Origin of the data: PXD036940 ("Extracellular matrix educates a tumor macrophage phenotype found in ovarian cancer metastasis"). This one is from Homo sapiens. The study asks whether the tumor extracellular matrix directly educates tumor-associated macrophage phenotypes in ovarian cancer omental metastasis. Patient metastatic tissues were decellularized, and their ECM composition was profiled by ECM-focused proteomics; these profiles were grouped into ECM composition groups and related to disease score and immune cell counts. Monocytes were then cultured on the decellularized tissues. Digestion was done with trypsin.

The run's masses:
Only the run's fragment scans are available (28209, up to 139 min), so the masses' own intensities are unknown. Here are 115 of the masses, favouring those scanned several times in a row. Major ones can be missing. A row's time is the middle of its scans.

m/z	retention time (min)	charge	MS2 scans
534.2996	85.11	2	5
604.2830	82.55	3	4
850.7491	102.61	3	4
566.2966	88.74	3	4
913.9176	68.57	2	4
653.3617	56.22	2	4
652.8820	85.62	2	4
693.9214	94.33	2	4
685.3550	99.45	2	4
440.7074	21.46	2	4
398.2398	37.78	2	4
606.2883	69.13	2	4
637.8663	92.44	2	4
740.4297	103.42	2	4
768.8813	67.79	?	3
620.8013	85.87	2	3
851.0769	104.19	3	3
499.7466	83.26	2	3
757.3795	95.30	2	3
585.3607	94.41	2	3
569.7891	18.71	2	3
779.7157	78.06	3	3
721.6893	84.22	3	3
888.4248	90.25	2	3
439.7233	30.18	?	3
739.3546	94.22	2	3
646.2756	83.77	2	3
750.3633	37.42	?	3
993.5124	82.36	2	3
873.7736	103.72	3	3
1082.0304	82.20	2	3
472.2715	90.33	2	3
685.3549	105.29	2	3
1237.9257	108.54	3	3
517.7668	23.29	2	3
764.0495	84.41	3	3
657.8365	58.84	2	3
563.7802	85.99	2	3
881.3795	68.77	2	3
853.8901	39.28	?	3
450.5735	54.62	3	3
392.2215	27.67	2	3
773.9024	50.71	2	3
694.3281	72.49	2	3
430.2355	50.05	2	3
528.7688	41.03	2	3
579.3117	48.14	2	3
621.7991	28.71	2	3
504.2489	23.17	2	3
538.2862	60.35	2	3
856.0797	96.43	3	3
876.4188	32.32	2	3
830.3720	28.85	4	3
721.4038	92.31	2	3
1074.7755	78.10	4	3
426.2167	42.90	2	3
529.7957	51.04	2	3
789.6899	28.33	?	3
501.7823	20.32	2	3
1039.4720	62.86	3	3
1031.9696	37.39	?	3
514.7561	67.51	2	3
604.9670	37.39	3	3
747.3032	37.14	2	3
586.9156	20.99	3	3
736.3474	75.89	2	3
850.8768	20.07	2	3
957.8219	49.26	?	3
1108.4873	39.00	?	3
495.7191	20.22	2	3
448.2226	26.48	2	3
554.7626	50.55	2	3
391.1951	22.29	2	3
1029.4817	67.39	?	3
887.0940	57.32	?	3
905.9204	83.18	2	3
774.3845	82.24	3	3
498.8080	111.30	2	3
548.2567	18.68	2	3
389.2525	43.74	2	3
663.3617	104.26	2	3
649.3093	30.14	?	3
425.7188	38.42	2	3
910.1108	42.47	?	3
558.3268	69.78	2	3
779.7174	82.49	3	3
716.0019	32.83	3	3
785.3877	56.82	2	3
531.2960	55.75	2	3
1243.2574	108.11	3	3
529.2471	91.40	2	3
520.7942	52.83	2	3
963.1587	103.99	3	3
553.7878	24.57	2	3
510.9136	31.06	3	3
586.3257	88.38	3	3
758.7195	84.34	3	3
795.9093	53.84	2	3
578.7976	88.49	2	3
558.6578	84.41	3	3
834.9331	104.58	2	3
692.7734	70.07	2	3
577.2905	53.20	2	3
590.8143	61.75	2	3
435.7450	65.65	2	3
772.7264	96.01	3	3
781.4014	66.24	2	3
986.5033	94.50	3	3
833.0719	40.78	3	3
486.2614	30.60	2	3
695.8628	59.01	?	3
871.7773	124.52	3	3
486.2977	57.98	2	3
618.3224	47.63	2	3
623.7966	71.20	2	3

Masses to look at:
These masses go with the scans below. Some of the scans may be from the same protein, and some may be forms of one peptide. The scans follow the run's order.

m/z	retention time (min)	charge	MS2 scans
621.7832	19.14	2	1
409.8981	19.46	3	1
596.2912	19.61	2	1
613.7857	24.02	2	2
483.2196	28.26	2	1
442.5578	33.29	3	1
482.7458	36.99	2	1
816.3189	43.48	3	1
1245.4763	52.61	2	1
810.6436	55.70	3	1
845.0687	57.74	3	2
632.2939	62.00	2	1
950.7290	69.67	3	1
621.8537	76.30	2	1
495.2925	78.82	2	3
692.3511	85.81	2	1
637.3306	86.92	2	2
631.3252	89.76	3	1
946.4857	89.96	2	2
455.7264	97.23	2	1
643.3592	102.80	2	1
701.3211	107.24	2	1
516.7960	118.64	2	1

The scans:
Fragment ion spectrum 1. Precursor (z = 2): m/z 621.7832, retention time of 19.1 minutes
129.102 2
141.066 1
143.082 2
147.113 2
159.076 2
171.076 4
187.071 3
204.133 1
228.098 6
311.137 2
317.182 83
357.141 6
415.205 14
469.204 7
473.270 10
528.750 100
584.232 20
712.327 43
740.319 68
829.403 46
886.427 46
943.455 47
Proposed sequence: GEP[+15.9949]GGP[+15.9949]GADGVP[+15.9949]GK [0.75]; else something else [0.25]
Fragment assignments:
| m/z | ion |
|---|---|
| 528.750 | y12²⁺ |
| 317.182 | y3 |
| 943.455 | y11 |
| 829.403 | y9 |
| 886.427 | y10 |
| 584.232 | b7 |
| 415.205 | y9²⁺ |
| 473.270 | y5 |
| 469.204 | int P[+15.9949]GGP[+15.9949]GA |
| 357.141 | b4 |
| 228.098 | int P[+15.9949]GG |
| 171.076 | int P[+15.9949]G |
| 187.071 | b2 |
| 147.113 | y1 |
| 159.076 | a2 |
| 143.082 | int P[+15.9949]G-CO |
| 129.102 | y1-H2O |
| 204.133 | y2 |

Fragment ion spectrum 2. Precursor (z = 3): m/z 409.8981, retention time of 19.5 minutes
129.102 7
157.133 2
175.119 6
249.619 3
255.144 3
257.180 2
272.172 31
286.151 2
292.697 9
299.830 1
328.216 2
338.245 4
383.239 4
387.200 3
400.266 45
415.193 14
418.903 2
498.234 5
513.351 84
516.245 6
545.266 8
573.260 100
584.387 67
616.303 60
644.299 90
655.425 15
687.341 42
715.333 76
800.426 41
Proposed sequence: REETGAALKPR [0.99]
Fragment assignments:
| m/z | ion |
|---|---|
| 573.260 | b5 |
| 644.299 | b6 |
| 513.351 | y4 |
| 715.333 | b7 |
| 584.387 | y5 |
| 616.303 | a6 |
| 400.266 | y3 |
| 687.341 | a7 |
| 272.172 | y2 |
| 655.425 | y6 |
| 415.193 | b3 |
| 292.697 | y5²⁺ |
| 545.266 | a5 |
| 175.119 | y1 |
| 516.245 | b4 |
| 498.234 | b4-H2O |
| 383.239 | y3-NH3 |
| 249.619 | b4-H2O²⁺ |
| 255.144 | y2-NH3 |
| 387.200 | a3 |
| 286.151 | b2 |
| 257.180 | y4²⁺ |
| 328.216 | y6²⁺ |

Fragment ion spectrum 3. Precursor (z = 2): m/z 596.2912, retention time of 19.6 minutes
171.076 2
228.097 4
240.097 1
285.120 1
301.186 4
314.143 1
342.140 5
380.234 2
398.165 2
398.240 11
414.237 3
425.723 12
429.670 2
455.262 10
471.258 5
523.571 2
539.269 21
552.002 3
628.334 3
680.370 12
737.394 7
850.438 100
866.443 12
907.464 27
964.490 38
Proposed sequence: GGP[+15.9949]GGP[+15.9949]GPQGPPGK [0.90]
Fragment assignments:
| m/z | ion |
|---|---|
| 850.438 | y9 |
| 964.490 | y11 |
| 907.464 | y10 |
| 539.269 | y12²⁺ |
| 680.370 | y7 |
| 425.723 | y9²⁺ |
| 398.240 | y4 |
| 455.262 | y5 |
| 737.394 | y8 |
| 342.140 | b5 |
| 228.097 | b3 |
| 301.186 | y3 |
| 171.076 | int GP[+15.9949] |
| 398.165 | int P[+15.9949]GGP[+15.9949]G |
| 285.120 | b4 |

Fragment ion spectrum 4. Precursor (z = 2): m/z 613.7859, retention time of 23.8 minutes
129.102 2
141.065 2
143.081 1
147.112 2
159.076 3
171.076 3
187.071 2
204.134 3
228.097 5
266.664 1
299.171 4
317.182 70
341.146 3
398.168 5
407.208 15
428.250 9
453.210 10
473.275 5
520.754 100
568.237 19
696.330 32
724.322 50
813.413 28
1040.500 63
Proposed sequence: GEP[+15.9949]GGPGADGVP[+15.9949]GK [0.55]; else something else [0.45]
Fragment assignments:
| m/z | ion |
|---|---|
| 520.754 | y12²⁺ |
| 317.182 | y3 |
| 1040.500 | y12 |
| 813.413 | y9 |
| 568.237 | b7 |
| 407.208 | y9²⁺ |
| 453.210 | int P[+15.9949]GGPGA |
| 473.275 | y5 |
| 398.168 | int PGADG |
| 228.097 | int P[+15.9949]GG |
| 299.171 | y3-H2O |
| 171.076 | int P[+15.9949]G |
| 159.076 | a2 |
| 204.134 | y2 |
| 341.146 | int PGAD |
| 187.071 | b2 |
| 147.112 | y1 |
| 129.102 | y1-H2O |
| 143.081 | int P[+15.9949]G-CO |

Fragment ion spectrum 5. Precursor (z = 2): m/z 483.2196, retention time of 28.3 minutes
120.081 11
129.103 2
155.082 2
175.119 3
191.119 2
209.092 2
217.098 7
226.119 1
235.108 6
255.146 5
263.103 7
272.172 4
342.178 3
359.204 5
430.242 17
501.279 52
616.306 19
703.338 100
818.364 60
Proposed sequence: FDSDAASPR [0.99]
Fragment assignments:
| m/z | ion |
|---|---|
| 703.338 | y7 |
| 818.364 | y8 |
| 501.279 | y5 |
| 616.306 | y6 |
| 430.242 | y4 |
| 120.081 | imm(F) |
| 263.103 | b2 |
| 235.108 | a2 |
| 255.146 | y2-NH3 |
| 359.204 | y3 |
| 272.172 | y2 |
| 175.119 | y1 |
| 342.178 | y3-NH3 |

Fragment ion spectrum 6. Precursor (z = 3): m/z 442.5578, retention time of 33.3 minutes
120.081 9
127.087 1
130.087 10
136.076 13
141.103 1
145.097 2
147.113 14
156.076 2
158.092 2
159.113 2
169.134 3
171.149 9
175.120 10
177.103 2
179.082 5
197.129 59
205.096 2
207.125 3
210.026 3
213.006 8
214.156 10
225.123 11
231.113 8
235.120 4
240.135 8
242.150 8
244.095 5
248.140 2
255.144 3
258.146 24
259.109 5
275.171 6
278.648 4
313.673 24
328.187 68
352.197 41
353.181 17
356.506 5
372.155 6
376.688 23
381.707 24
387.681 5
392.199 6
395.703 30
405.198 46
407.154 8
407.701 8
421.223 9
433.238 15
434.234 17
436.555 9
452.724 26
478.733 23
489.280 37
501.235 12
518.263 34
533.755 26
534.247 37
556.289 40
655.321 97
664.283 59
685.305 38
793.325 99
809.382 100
Proposed sequence: QIQFGPHNEQK [0.99]
Fragment assignments:
| m/z | ion |
|---|---|
| 809.382 | y7 |
| 655.321 | y5 |
| 405.198 | y7²⁺ |
| 352.197 | b3-H2O |
| 556.289 | b5-H2O |
| 534.247 | y9-NH3²⁺ |
| 518.263 | y4 |
| 395.703 | b7-H2O²⁺ |
| 533.755 | y9-H2O²⁺ |
| 452.724 | b8-H2O²⁺ |
| 258.146 | y2-NH3 |
| 478.733 | y8²⁺ |
| 376.688 | y6²⁺ |
| 353.181 | b3-NH3 |
| 147.113 | y1 |
| 501.235 | y4-NH3 |
| 225.123 | b2-NH3 |
| 130.087 | y1-NH3 |
| 214.156 | a2 |
| 436.555 | prec-H2O³⁺ |
| 120.081 | imm(F) |
| 242.150 | b2 |
| 372.155 | int NEQ |
| 275.171 | y2 |
| 244.095 | int NE |
| 235.120 | int PH |
| 207.125 | int PH-CO |
| 205.096 | int FG |
| 177.103 | int FG-CO |

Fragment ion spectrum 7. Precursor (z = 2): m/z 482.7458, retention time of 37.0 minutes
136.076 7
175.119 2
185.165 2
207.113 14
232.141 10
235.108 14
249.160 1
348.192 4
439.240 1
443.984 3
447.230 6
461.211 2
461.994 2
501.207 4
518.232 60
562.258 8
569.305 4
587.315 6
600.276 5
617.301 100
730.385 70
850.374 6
Proposed sequence: AYIVGNDGR [0.99]
Fragment assignments:
| m/z | ion |
|---|---|
| 617.301 | y6 |
| 730.385 | y7 |
| 518.232 | y5 |
| 207.113 | a2 |
| 235.108 | b2 |
| 232.141 | y2 |
| 136.076 | imm(Y) |
| 447.230 | y8²⁺ |
| 600.276 | y6-NH3 |
| 348.192 | b3 |
| 501.207 | y5-NH3 |
| 461.211 | y4 |
| 175.119 | y1 |

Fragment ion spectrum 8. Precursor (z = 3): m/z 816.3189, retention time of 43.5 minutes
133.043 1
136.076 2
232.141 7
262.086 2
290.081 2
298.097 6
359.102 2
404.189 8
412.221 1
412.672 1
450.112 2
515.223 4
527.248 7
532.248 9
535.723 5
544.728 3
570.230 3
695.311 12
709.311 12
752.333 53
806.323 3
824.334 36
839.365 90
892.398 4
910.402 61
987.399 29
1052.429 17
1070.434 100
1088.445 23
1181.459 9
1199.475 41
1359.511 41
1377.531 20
Proposed sequence: C[+57.0215]HPGTGVDYTC[+57.0215]EC[+57.0215]ASGYQGDGR [0.98]
Fragment assignments:
| m/z | ion |
|---|---|
| 1070.434 | y10 |
| 839.365 | y8 |
| 910.402 | y9 |
| 752.333 | y7 |
| 1359.511 | y12 |
| 1199.475 | y11 |
| 824.334 | b8 |
| 987.399 | b9 |
| 1088.445 | b10 |
| 1377.531 | b12 |
| 1052.429 | y10-H2O |
| 695.311 | y6 |
| 709.311 | b7 |
| 1181.459 | y11-H2O |
| 532.248 | y5 |
| 404.189 | y4 |
| 232.141 | y2 |
| 527.248 | int PGTGVD |
| 298.097 | b2 |
| 535.723 | y10²⁺ |
| 515.223 | y5-NH3 |
| 892.398 | y9-H2O |
| 544.728 | b10²⁺ |
| 806.323 | b8-H2O |
| 290.081 | int C[+57.0215]E |
| 136.076 | imm(Y) |
| 450.112 | int C[+57.0215]EC[+57.0215] |
| 262.086 | int TC[+57.0215] |
| 412.672 | b8²⁺ |
| 133.043 | a1 |
| 412.221 | int PGTGV |

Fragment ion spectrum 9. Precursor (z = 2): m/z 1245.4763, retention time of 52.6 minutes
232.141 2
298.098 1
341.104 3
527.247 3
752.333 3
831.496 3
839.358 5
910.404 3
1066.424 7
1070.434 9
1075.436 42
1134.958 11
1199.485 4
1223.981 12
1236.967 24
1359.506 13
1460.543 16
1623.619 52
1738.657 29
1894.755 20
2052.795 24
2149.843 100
Against scan 8, the neutral mass is about 43.00 Da heavier. The peaks in common include that scan's y2, y7, y8, y9, y10, y11 and y12. Moved by the same mass: that scan's b2 to 341.104.
Proposed sequence: [+43.0058]-C[+57.0215]HPGTGVDYTC[+57.0215]EC[+57.0215]ASGYQGDGR [0.90]
Fragment assignments:
| m/z | ion |
|---|---|
| 2149.843 | y20 |
| 1623.619 | y14 |
| 1075.436 | y20²⁺ |
| 2052.795 | y19 |
| 1236.967 | prec-NH3²⁺ |
| 1894.755 | y17 |
| 1460.543 | y13 |
| 1359.506 | y12 |
| 1134.958 | y21-H2O²⁺ |
| 1070.434 | y10 |
| 1066.424 | y20-H2O²⁺ |
| 839.358 | y8 |
| 1199.485 | y11 |
| 752.333 | y7 |
| 527.247 | int PGTGVD |
| 910.404 | y9 |
| 341.104 | b2 |
| 232.141 | y2 |

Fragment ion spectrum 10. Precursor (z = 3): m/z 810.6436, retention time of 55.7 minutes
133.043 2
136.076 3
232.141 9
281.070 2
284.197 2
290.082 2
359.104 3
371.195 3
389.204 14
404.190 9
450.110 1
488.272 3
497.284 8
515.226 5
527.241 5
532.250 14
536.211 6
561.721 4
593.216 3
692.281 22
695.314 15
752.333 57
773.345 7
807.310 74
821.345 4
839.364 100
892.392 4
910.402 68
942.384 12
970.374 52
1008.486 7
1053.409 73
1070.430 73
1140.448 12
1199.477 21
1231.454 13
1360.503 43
Compared with scan 8, this peptide measures about 17.03 Da lighter. Shared peaks include that scan's y4, y5, y6, y7, y8, y9, y10 and y11. Moved by the same mass, divided by the ion's charge: scan 8's b2 to 281.070, b7 to 692.281, b8 to 807.310, b9 to 970.374, b10²⁺ to 536.211.
Proposed sequence: C[+39.9949]HPGTGVDYTC[+57.0215]EC[+57.0215]ASGYQGDGR [0.75]; else something else [0.25]
Fragment assignments:
| m/z | ion |
|---|---|
| 839.364 | y8 |
| 807.310 | b8 |
| 1053.409 | b10-H2O |
| 1070.430 | y10 |
| 910.402 | y9 |
| 752.333 | y7 |
| 970.374 | b9 |
| 1360.503 | b12 |
| 692.281 | b7 |
| 1199.477 | y11 |
| 695.314 | y6 |
| 532.250 | y5 |
| 1231.454 | b11 |
| 942.384 | a9 |
| 232.141 | y2 |
| 404.190 | y4 |
| 536.211 | b10²⁺ |
| 515.226 | y5-NH3 |
| 892.392 | y9-H2O |
| 593.216 | b6 |
| 136.076 | imm(Y) |
| 290.082 | int C[+57.0215]E |
| 281.070 | b2 |
| 133.043 | imm(C(cam)) |
| 450.110 | int C[+57.0215]EC[+57.0215] |

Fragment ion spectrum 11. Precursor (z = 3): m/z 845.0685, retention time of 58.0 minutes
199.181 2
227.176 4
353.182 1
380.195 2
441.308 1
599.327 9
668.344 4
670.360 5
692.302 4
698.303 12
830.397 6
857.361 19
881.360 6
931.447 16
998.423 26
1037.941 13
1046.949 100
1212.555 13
Proposed sequence: ILITPPANPC[+57.0215]EDGSHTC[+57.0215]APAGQAR [0.90]
Fragment assignments:
| m/z | ion |
|---|---|
| 1046.949 | y20²⁺ |
| 998.423 | y19²⁺ |
| 857.361 | y16²⁺ |
| 931.447 | y9 |
| 1037.941 | y20-H2O²⁺ |
| 1212.555 | y12 |
| 599.327 | y6 |
| 830.397 | y8 |
| 670.360 | y7 |
| 227.176 | b2 |
| 199.181 | a2 |
| 380.195 | int PPAN |
| 441.308 | b4 |

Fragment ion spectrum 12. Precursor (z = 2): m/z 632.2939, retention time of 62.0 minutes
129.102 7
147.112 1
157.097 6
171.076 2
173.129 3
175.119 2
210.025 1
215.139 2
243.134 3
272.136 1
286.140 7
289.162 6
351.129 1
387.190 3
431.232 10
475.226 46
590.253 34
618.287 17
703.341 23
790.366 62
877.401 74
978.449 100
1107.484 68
Proposed sequence: [+43.0058]-IETSSLDGENR [0.85]; else something else [0.15]
Fragment assignments:
| m/z | ion |
|---|---|
| 978.449 | y9 |
| 877.401 | y8 |
| 1107.484 | y10 |
| 790.366 | y7 |
| 475.226 | y4 |
| 590.253 | y5 |
| 703.341 | y6 |
| 129.102 | a1 |
| 286.140 | b2 |
| 157.097 | b1 |
| 289.162 | y2 |
| 387.190 | b3 |
| 175.119 | y1 |
| 272.136 | y2-NH3 |

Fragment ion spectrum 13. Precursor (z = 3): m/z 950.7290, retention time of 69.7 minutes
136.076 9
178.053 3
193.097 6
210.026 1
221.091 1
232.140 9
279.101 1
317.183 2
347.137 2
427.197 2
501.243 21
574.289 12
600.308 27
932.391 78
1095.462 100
Proposed sequence: GYYN[+0.9840]QSEAGSHTLQSMYGC[+57.0215]DVGPDGR [0.40]; else GYYNQSEAGSHTLQ[+0.9840]SMYGC[+57.0215]DVGPDGR [0.10]; else GYYNQ[+0.9840]SEAGSHTLQSMYGC[+57.0215]DVGPDGR [0.10]; else something else [0.40]
Fragment assignments (first sequence):
| m/z | ion |
|---|---|
| 1095.462 | y10 |
| 932.391 | y9 |
| 600.308 | y6 |
| 501.243 | y5 |
| 136.076 | imm(Y) |
| 232.140 | y2 |
| 193.097 | a2 |
| 427.197 | y4-NH3 |
| 347.137 | int QSM |
| 221.091 | b2 |

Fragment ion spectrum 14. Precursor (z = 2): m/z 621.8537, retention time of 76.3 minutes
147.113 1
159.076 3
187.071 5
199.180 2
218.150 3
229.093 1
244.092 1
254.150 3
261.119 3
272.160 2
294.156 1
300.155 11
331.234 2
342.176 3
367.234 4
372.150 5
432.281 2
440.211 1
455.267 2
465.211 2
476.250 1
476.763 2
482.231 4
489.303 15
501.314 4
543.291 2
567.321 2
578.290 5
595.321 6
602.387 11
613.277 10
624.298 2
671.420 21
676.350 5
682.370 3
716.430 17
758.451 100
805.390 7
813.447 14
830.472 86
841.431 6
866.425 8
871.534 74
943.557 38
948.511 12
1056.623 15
Proposed sequence: ADLINNLGTIAK [0.99]
Fragment assignments:
| m/z | ion |
|---|---|
| 830.472 | y8 |
| 943.557 | y9 |
| 716.430 | y7 |
| 489.303 | y5 |
| 813.447 | y8-NH3 |
| 300.155 | b3 |
| 602.387 | y6 |
| 187.071 | b2 |
| 342.176 | int INN |
| 218.150 | y2 |
| 159.076 | a2 |
| 432.281 | y4 |
| 331.234 | y3 |
| 624.298 | b6-NH3 |
| 272.160 | a3 |
| 229.093 | int NN |
| 147.113 | y1 |

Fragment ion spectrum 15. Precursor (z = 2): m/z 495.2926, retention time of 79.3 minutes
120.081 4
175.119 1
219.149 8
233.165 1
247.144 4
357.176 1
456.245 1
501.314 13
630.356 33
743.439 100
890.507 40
Proposed sequence: VFLENVIR [0.99]
Fragment assignments:
| m/z | ion |
|---|---|
| 743.439 | y6 |
| 890.507 | y7 |
| 630.356 | y5 |
| 501.314 | y4 |
| 219.149 | a2 |
| 120.081 | imm(F) |
| 247.144 | b2 |
| 357.176 | int LEN |
| 175.119 | y1 |
| 456.245 | int LENV |

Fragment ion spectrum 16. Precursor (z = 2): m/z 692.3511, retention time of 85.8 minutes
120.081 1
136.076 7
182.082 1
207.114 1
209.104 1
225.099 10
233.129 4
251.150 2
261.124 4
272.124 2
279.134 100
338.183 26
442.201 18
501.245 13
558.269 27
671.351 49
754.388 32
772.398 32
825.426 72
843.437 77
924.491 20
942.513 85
Proposed sequence: SHLYGITAVYPY [0.99]
Fragment assignments:
| m/z | ion |
|---|---|
| 279.134 | y2 |
| 942.513 | b9 |
| 843.437 | b8 |
| 825.426 | b8-H2O |
| 671.351 | b6 |
| 754.388 | b7-H2O |
| 772.398 | b7 |
| 558.269 | b5 |
| 338.183 | b3 |
| 924.491 | b9-H2O |
| 442.201 | y3 |
| 501.245 | b4 |
| 225.099 | b2 |
| 136.076 | imm(Y) |
| 261.124 | y2-H2O |
| 251.150 | int HL |
| 182.082 | y1 |

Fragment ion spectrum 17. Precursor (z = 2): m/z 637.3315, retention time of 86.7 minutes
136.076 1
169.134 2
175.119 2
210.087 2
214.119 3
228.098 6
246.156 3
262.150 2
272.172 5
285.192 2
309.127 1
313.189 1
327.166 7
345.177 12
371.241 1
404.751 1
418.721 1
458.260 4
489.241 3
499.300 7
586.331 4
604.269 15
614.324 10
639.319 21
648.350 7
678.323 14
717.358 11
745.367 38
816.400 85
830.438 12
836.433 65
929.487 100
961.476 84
Proposed sequence: [+43.0058]-TTVLAMDQVPR [0.85]; else something else [0.15]
Fragment assignments:
| m/z | ion |
|---|---|
| 929.487 | y8 |
| 816.400 | y7 |
| 745.367 | y6 |
| 345.177 | b3 |
| 614.324 | y5 |
| 499.300 | y4 |
| 327.166 | b3-H2O |
| 228.098 | b2-H2O |
| 272.172 | y2 |
| 458.260 | b4 |
| 175.119 | y1 |
| 371.241 | y3 |

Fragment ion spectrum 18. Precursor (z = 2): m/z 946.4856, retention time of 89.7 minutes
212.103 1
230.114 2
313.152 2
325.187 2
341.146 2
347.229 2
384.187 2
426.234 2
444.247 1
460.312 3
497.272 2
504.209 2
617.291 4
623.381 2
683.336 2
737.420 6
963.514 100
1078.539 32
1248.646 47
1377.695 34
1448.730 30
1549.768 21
Proposed sequence: ITQTAEGLDPENYLSIK [0.99]
Fragment assignments:
| m/z | ion |
|---|---|
| 963.514 | y8 |
| 1248.646 | y11 |
| 1377.695 | y12 |
| 1078.539 | y9 |
| 1448.730 | y13 |
| 1549.768 | y14 |
| 737.420 | y6 |
| 617.291 | int PENYL |
| 460.312 | y4 |
| 623.381 | y5 |
| 347.229 | y3 |
| 683.336 | b7-H2O |
| 325.187 | b3-H2O |
| 504.209 | int PENY |
| 426.234 | b4-H2O |
| 230.114 | int TQ |
| 341.146 | int PEN |
| 497.272 | b5-H2O |
| 444.247 | b4 |
| 212.103 | int TQ-H2O |

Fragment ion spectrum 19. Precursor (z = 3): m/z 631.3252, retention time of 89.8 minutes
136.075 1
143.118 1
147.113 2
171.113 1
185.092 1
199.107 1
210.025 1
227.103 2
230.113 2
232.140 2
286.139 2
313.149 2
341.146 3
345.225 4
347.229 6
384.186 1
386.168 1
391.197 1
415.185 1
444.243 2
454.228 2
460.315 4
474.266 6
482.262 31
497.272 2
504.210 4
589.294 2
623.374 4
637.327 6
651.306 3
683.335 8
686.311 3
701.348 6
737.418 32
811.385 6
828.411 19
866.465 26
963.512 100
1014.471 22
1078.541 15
Same neutral mass as scan 18, at another charge and at about the same time. Recurring here: that scan's b4, y3, y4, y5, y6, y8 and y9.
Proposed sequence: ITQTAEGLDPENYLSIK [0.99]
Fragment assignments:
| m/z | ion |
|---|---|
| 963.512 | y8 |
| 737.418 | y6 |
| 482.262 | y8²⁺ |
| 866.465 | y7 |
| 1078.541 | y9 |
| 683.335 | b7-H2O |
| 701.348 | b7 |
| 347.229 | y3 |
| 504.210 | int PENY |
| 623.374 | y5 |
| 460.315 | y4 |
| 341.146 | int PEN |
| 230.113 | int TQ |
| 497.272 | b5-H2O |
| 286.139 | int GLD |
| 147.113 | y1 |
| 227.103 | int PE |
| 444.243 | b4 |
| 199.107 | int PE-CO |
| 415.185 | int EGLD |
| 391.197 | int NYL |
| 171.113 | int GL |
| 143.118 | int GL-CO |
| 136.075 | imm(Y) |

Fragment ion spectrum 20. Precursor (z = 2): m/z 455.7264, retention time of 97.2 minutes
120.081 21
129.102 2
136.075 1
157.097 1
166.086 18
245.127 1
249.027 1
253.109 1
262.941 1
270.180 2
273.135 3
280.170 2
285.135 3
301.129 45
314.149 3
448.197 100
Proposed sequence: YHFPSLF [0.45]; else something else [0.55]
Fragment assignments:
| m/z | ion |
|---|---|
| 448.197 | b3 |
| 301.129 | b2 |
| 120.081 | imm(F) |
| 166.086 | y1 |
| 273.135 | a2 |
| 285.135 | int HF |
| 245.127 | int FP |
| 136.075 | imm(Y) |

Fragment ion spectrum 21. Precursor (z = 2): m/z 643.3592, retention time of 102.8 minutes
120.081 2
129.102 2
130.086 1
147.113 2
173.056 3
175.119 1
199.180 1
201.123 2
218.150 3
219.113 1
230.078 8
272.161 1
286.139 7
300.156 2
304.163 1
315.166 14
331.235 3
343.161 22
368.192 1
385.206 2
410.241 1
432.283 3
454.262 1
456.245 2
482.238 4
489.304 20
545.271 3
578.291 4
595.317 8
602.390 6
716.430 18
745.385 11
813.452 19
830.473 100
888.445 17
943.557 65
Against scan 14, this peptide measures about 43.01 Da heavier. The peaks in common include that scan's y2, y3, y4, y5, y6, y7, y8 and y9. Moved by the same mass: scan 14's b2 to 230.078, b3 to 343.161.
Proposed sequence: [+43.0058]-ADLINNLGTIAK [0.85]; else something else [0.15]
Fragment assignments:
| m/z | ion |
|---|---|
| 830.473 | y8 |
| 943.557 | y9 |
| 343.161 | b3 |
| 489.304 | y5 |
| 813.452 | y8-NH3 |
| 716.430 | y7 |
| 315.166 | a3 |
| 230.078 | b2 |
| 602.390 | y6 |
| 331.235 | y3 |
| 218.150 | y2 |
| 432.283 | y4 |
| 456.245 | b4 |
| 147.113 | y1 |
| 201.123 | y2-NH3 |
| 129.102 | y1-H2O |
| 130.086 | y1-NH3 |
| 272.161 | int LGT |

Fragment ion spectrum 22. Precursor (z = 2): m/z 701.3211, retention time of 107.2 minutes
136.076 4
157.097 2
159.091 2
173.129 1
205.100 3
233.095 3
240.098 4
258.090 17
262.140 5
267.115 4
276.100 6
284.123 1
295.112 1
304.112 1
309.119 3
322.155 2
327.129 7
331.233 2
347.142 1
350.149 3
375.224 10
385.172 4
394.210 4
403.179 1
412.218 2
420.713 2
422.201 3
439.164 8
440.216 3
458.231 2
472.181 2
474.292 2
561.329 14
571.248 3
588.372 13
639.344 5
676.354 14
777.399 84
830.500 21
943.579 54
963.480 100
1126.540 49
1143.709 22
Proposed sequence: [+43.0058]-TMYWTDSVLDK [0.85]; else something else [0.15]
Fragment assignments:
| m/z | ion |
|---|---|
| 963.480 | y8 |
| 777.399 | y7 |
| 1126.540 | y9 |
| 258.090 | b2-H2O |
| 561.329 | y5 |
| 676.354 | y6 |
| 375.224 | y3 |
| 439.164 | b3 |
| 276.100 | b2 |
| 262.140 | y2 |
| 136.076 | imm(Y) |
| 267.115 | int MY-CO |
| 350.149 | int YW |
| 474.292 | y4 |
| 322.155 | int YW-CO |
| 159.091 | imm(W) |
| 403.179 | int TDSV |
| 304.112 | int TDS |
| 295.112 | int MY |

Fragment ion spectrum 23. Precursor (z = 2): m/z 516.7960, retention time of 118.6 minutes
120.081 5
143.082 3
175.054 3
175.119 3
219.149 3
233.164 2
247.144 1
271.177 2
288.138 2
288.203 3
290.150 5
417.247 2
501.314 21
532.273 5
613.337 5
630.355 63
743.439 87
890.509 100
Compared with scan 15, this peptide measures about 43.01 Da heavier. The peaks in common include that scan's y1, y4, y5, y6 and y7. Shifted by that mass: scan 15's b2 to 290.150.
Proposed sequence: [+43.0058]-VFLENVIR [0.90]
Fragment assignments:
| m/z | ion |
|---|---|
| 890.509 | y7 |
| 743.439 | y6 |
| 630.355 | y5 |
| 501.314 | y4 |
| 532.273 | b4 |
| 120.081 | imm(F) |
| 290.150 | b2 |
| 175.119 | y1 |
| 288.203 | y2 |
| 143.082 | b1 |
| 271.177 | y2-NH3 |

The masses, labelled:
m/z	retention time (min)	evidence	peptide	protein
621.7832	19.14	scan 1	GEP[+15.9949]GGP[+15.9949]GADGVP[+15.9949]GK (uncertain)	COL3A1, if the peptide is right
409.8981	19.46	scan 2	REETGAALKPR	COL18A1
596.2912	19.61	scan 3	GGP[+15.9949]GGP[+15.9949]GPQGPPGK	COL3A1
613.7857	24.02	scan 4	GEP[+15.9949]GGPGADGVP[+15.9949]GK (uncertain)	COL3A1, if the peptide is right
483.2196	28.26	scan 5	FDSDAASPR	HLA-B (or a close relative)
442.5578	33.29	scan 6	QIQFGPHNEQK	TLN1
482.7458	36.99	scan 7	AYIVGNDGR	NID2
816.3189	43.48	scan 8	C[+57.0215]HPGTGVDYTC[+57.0215]EC[+57.0215]ASGYQGDGR	NID2
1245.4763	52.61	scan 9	[+43.0058]-C[+57.0215]HPGTGVDYTC[+57.0215]EC[+57.0215]ASGYQGDGR	NID2
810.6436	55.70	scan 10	C[+39.9949]HPGTGVDYTC[+57.0215]EC[+57.0215]ASGYQGDGR (uncertain)	NID2, if the peptide is right
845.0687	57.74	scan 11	ILITPPANPC[+57.0215]EDGSHTC[+57.0215]APAGQAR	NID2
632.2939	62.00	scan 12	[+43.0058]-IETSSLDGENR	NID2
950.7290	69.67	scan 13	GYYN[+0.9840]QSEAGSHTLQSMYGC[+57.0215]DVGPDGR (only a guess)	HLA-B, if the peptide is right
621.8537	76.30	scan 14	ADLINNLGTIAK	HSP90AA1 (or a close relative)
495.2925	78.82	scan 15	VFLENVIR	H4C1
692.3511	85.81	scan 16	SHLYGITAVYPY	NID2
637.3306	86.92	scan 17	[+43.0058]-TTVLAMDQVPR	NNT
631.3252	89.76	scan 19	ITQTAEGLDPENYLSIK	NID2
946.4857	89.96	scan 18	ITQTAEGLDPENYLSIK	NID2
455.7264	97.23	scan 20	YHFPSLF (only a guess)	COL18A1, if the peptide is right
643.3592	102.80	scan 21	[+43.0058]-ADLINNLGTIAK	HSP90AA1 (or a close relative)
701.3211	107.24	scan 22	[+43.0058]-TMYWTDSVLDK	NID2
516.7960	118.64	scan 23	[+43.0058]-VFLENVIR	H4C1

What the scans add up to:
- Scans 7, 8, 9, 11, 12, 16, 18, 19 and 22: 7 peptides of Nidogen-2 (NID2, Q14112). These scans cover residues 556-564, 629-645, 776-797, 843-866, 1199-1209, 1255-1265 and 1358-1369 of its 1375 residues. Scan 10 may belong here too.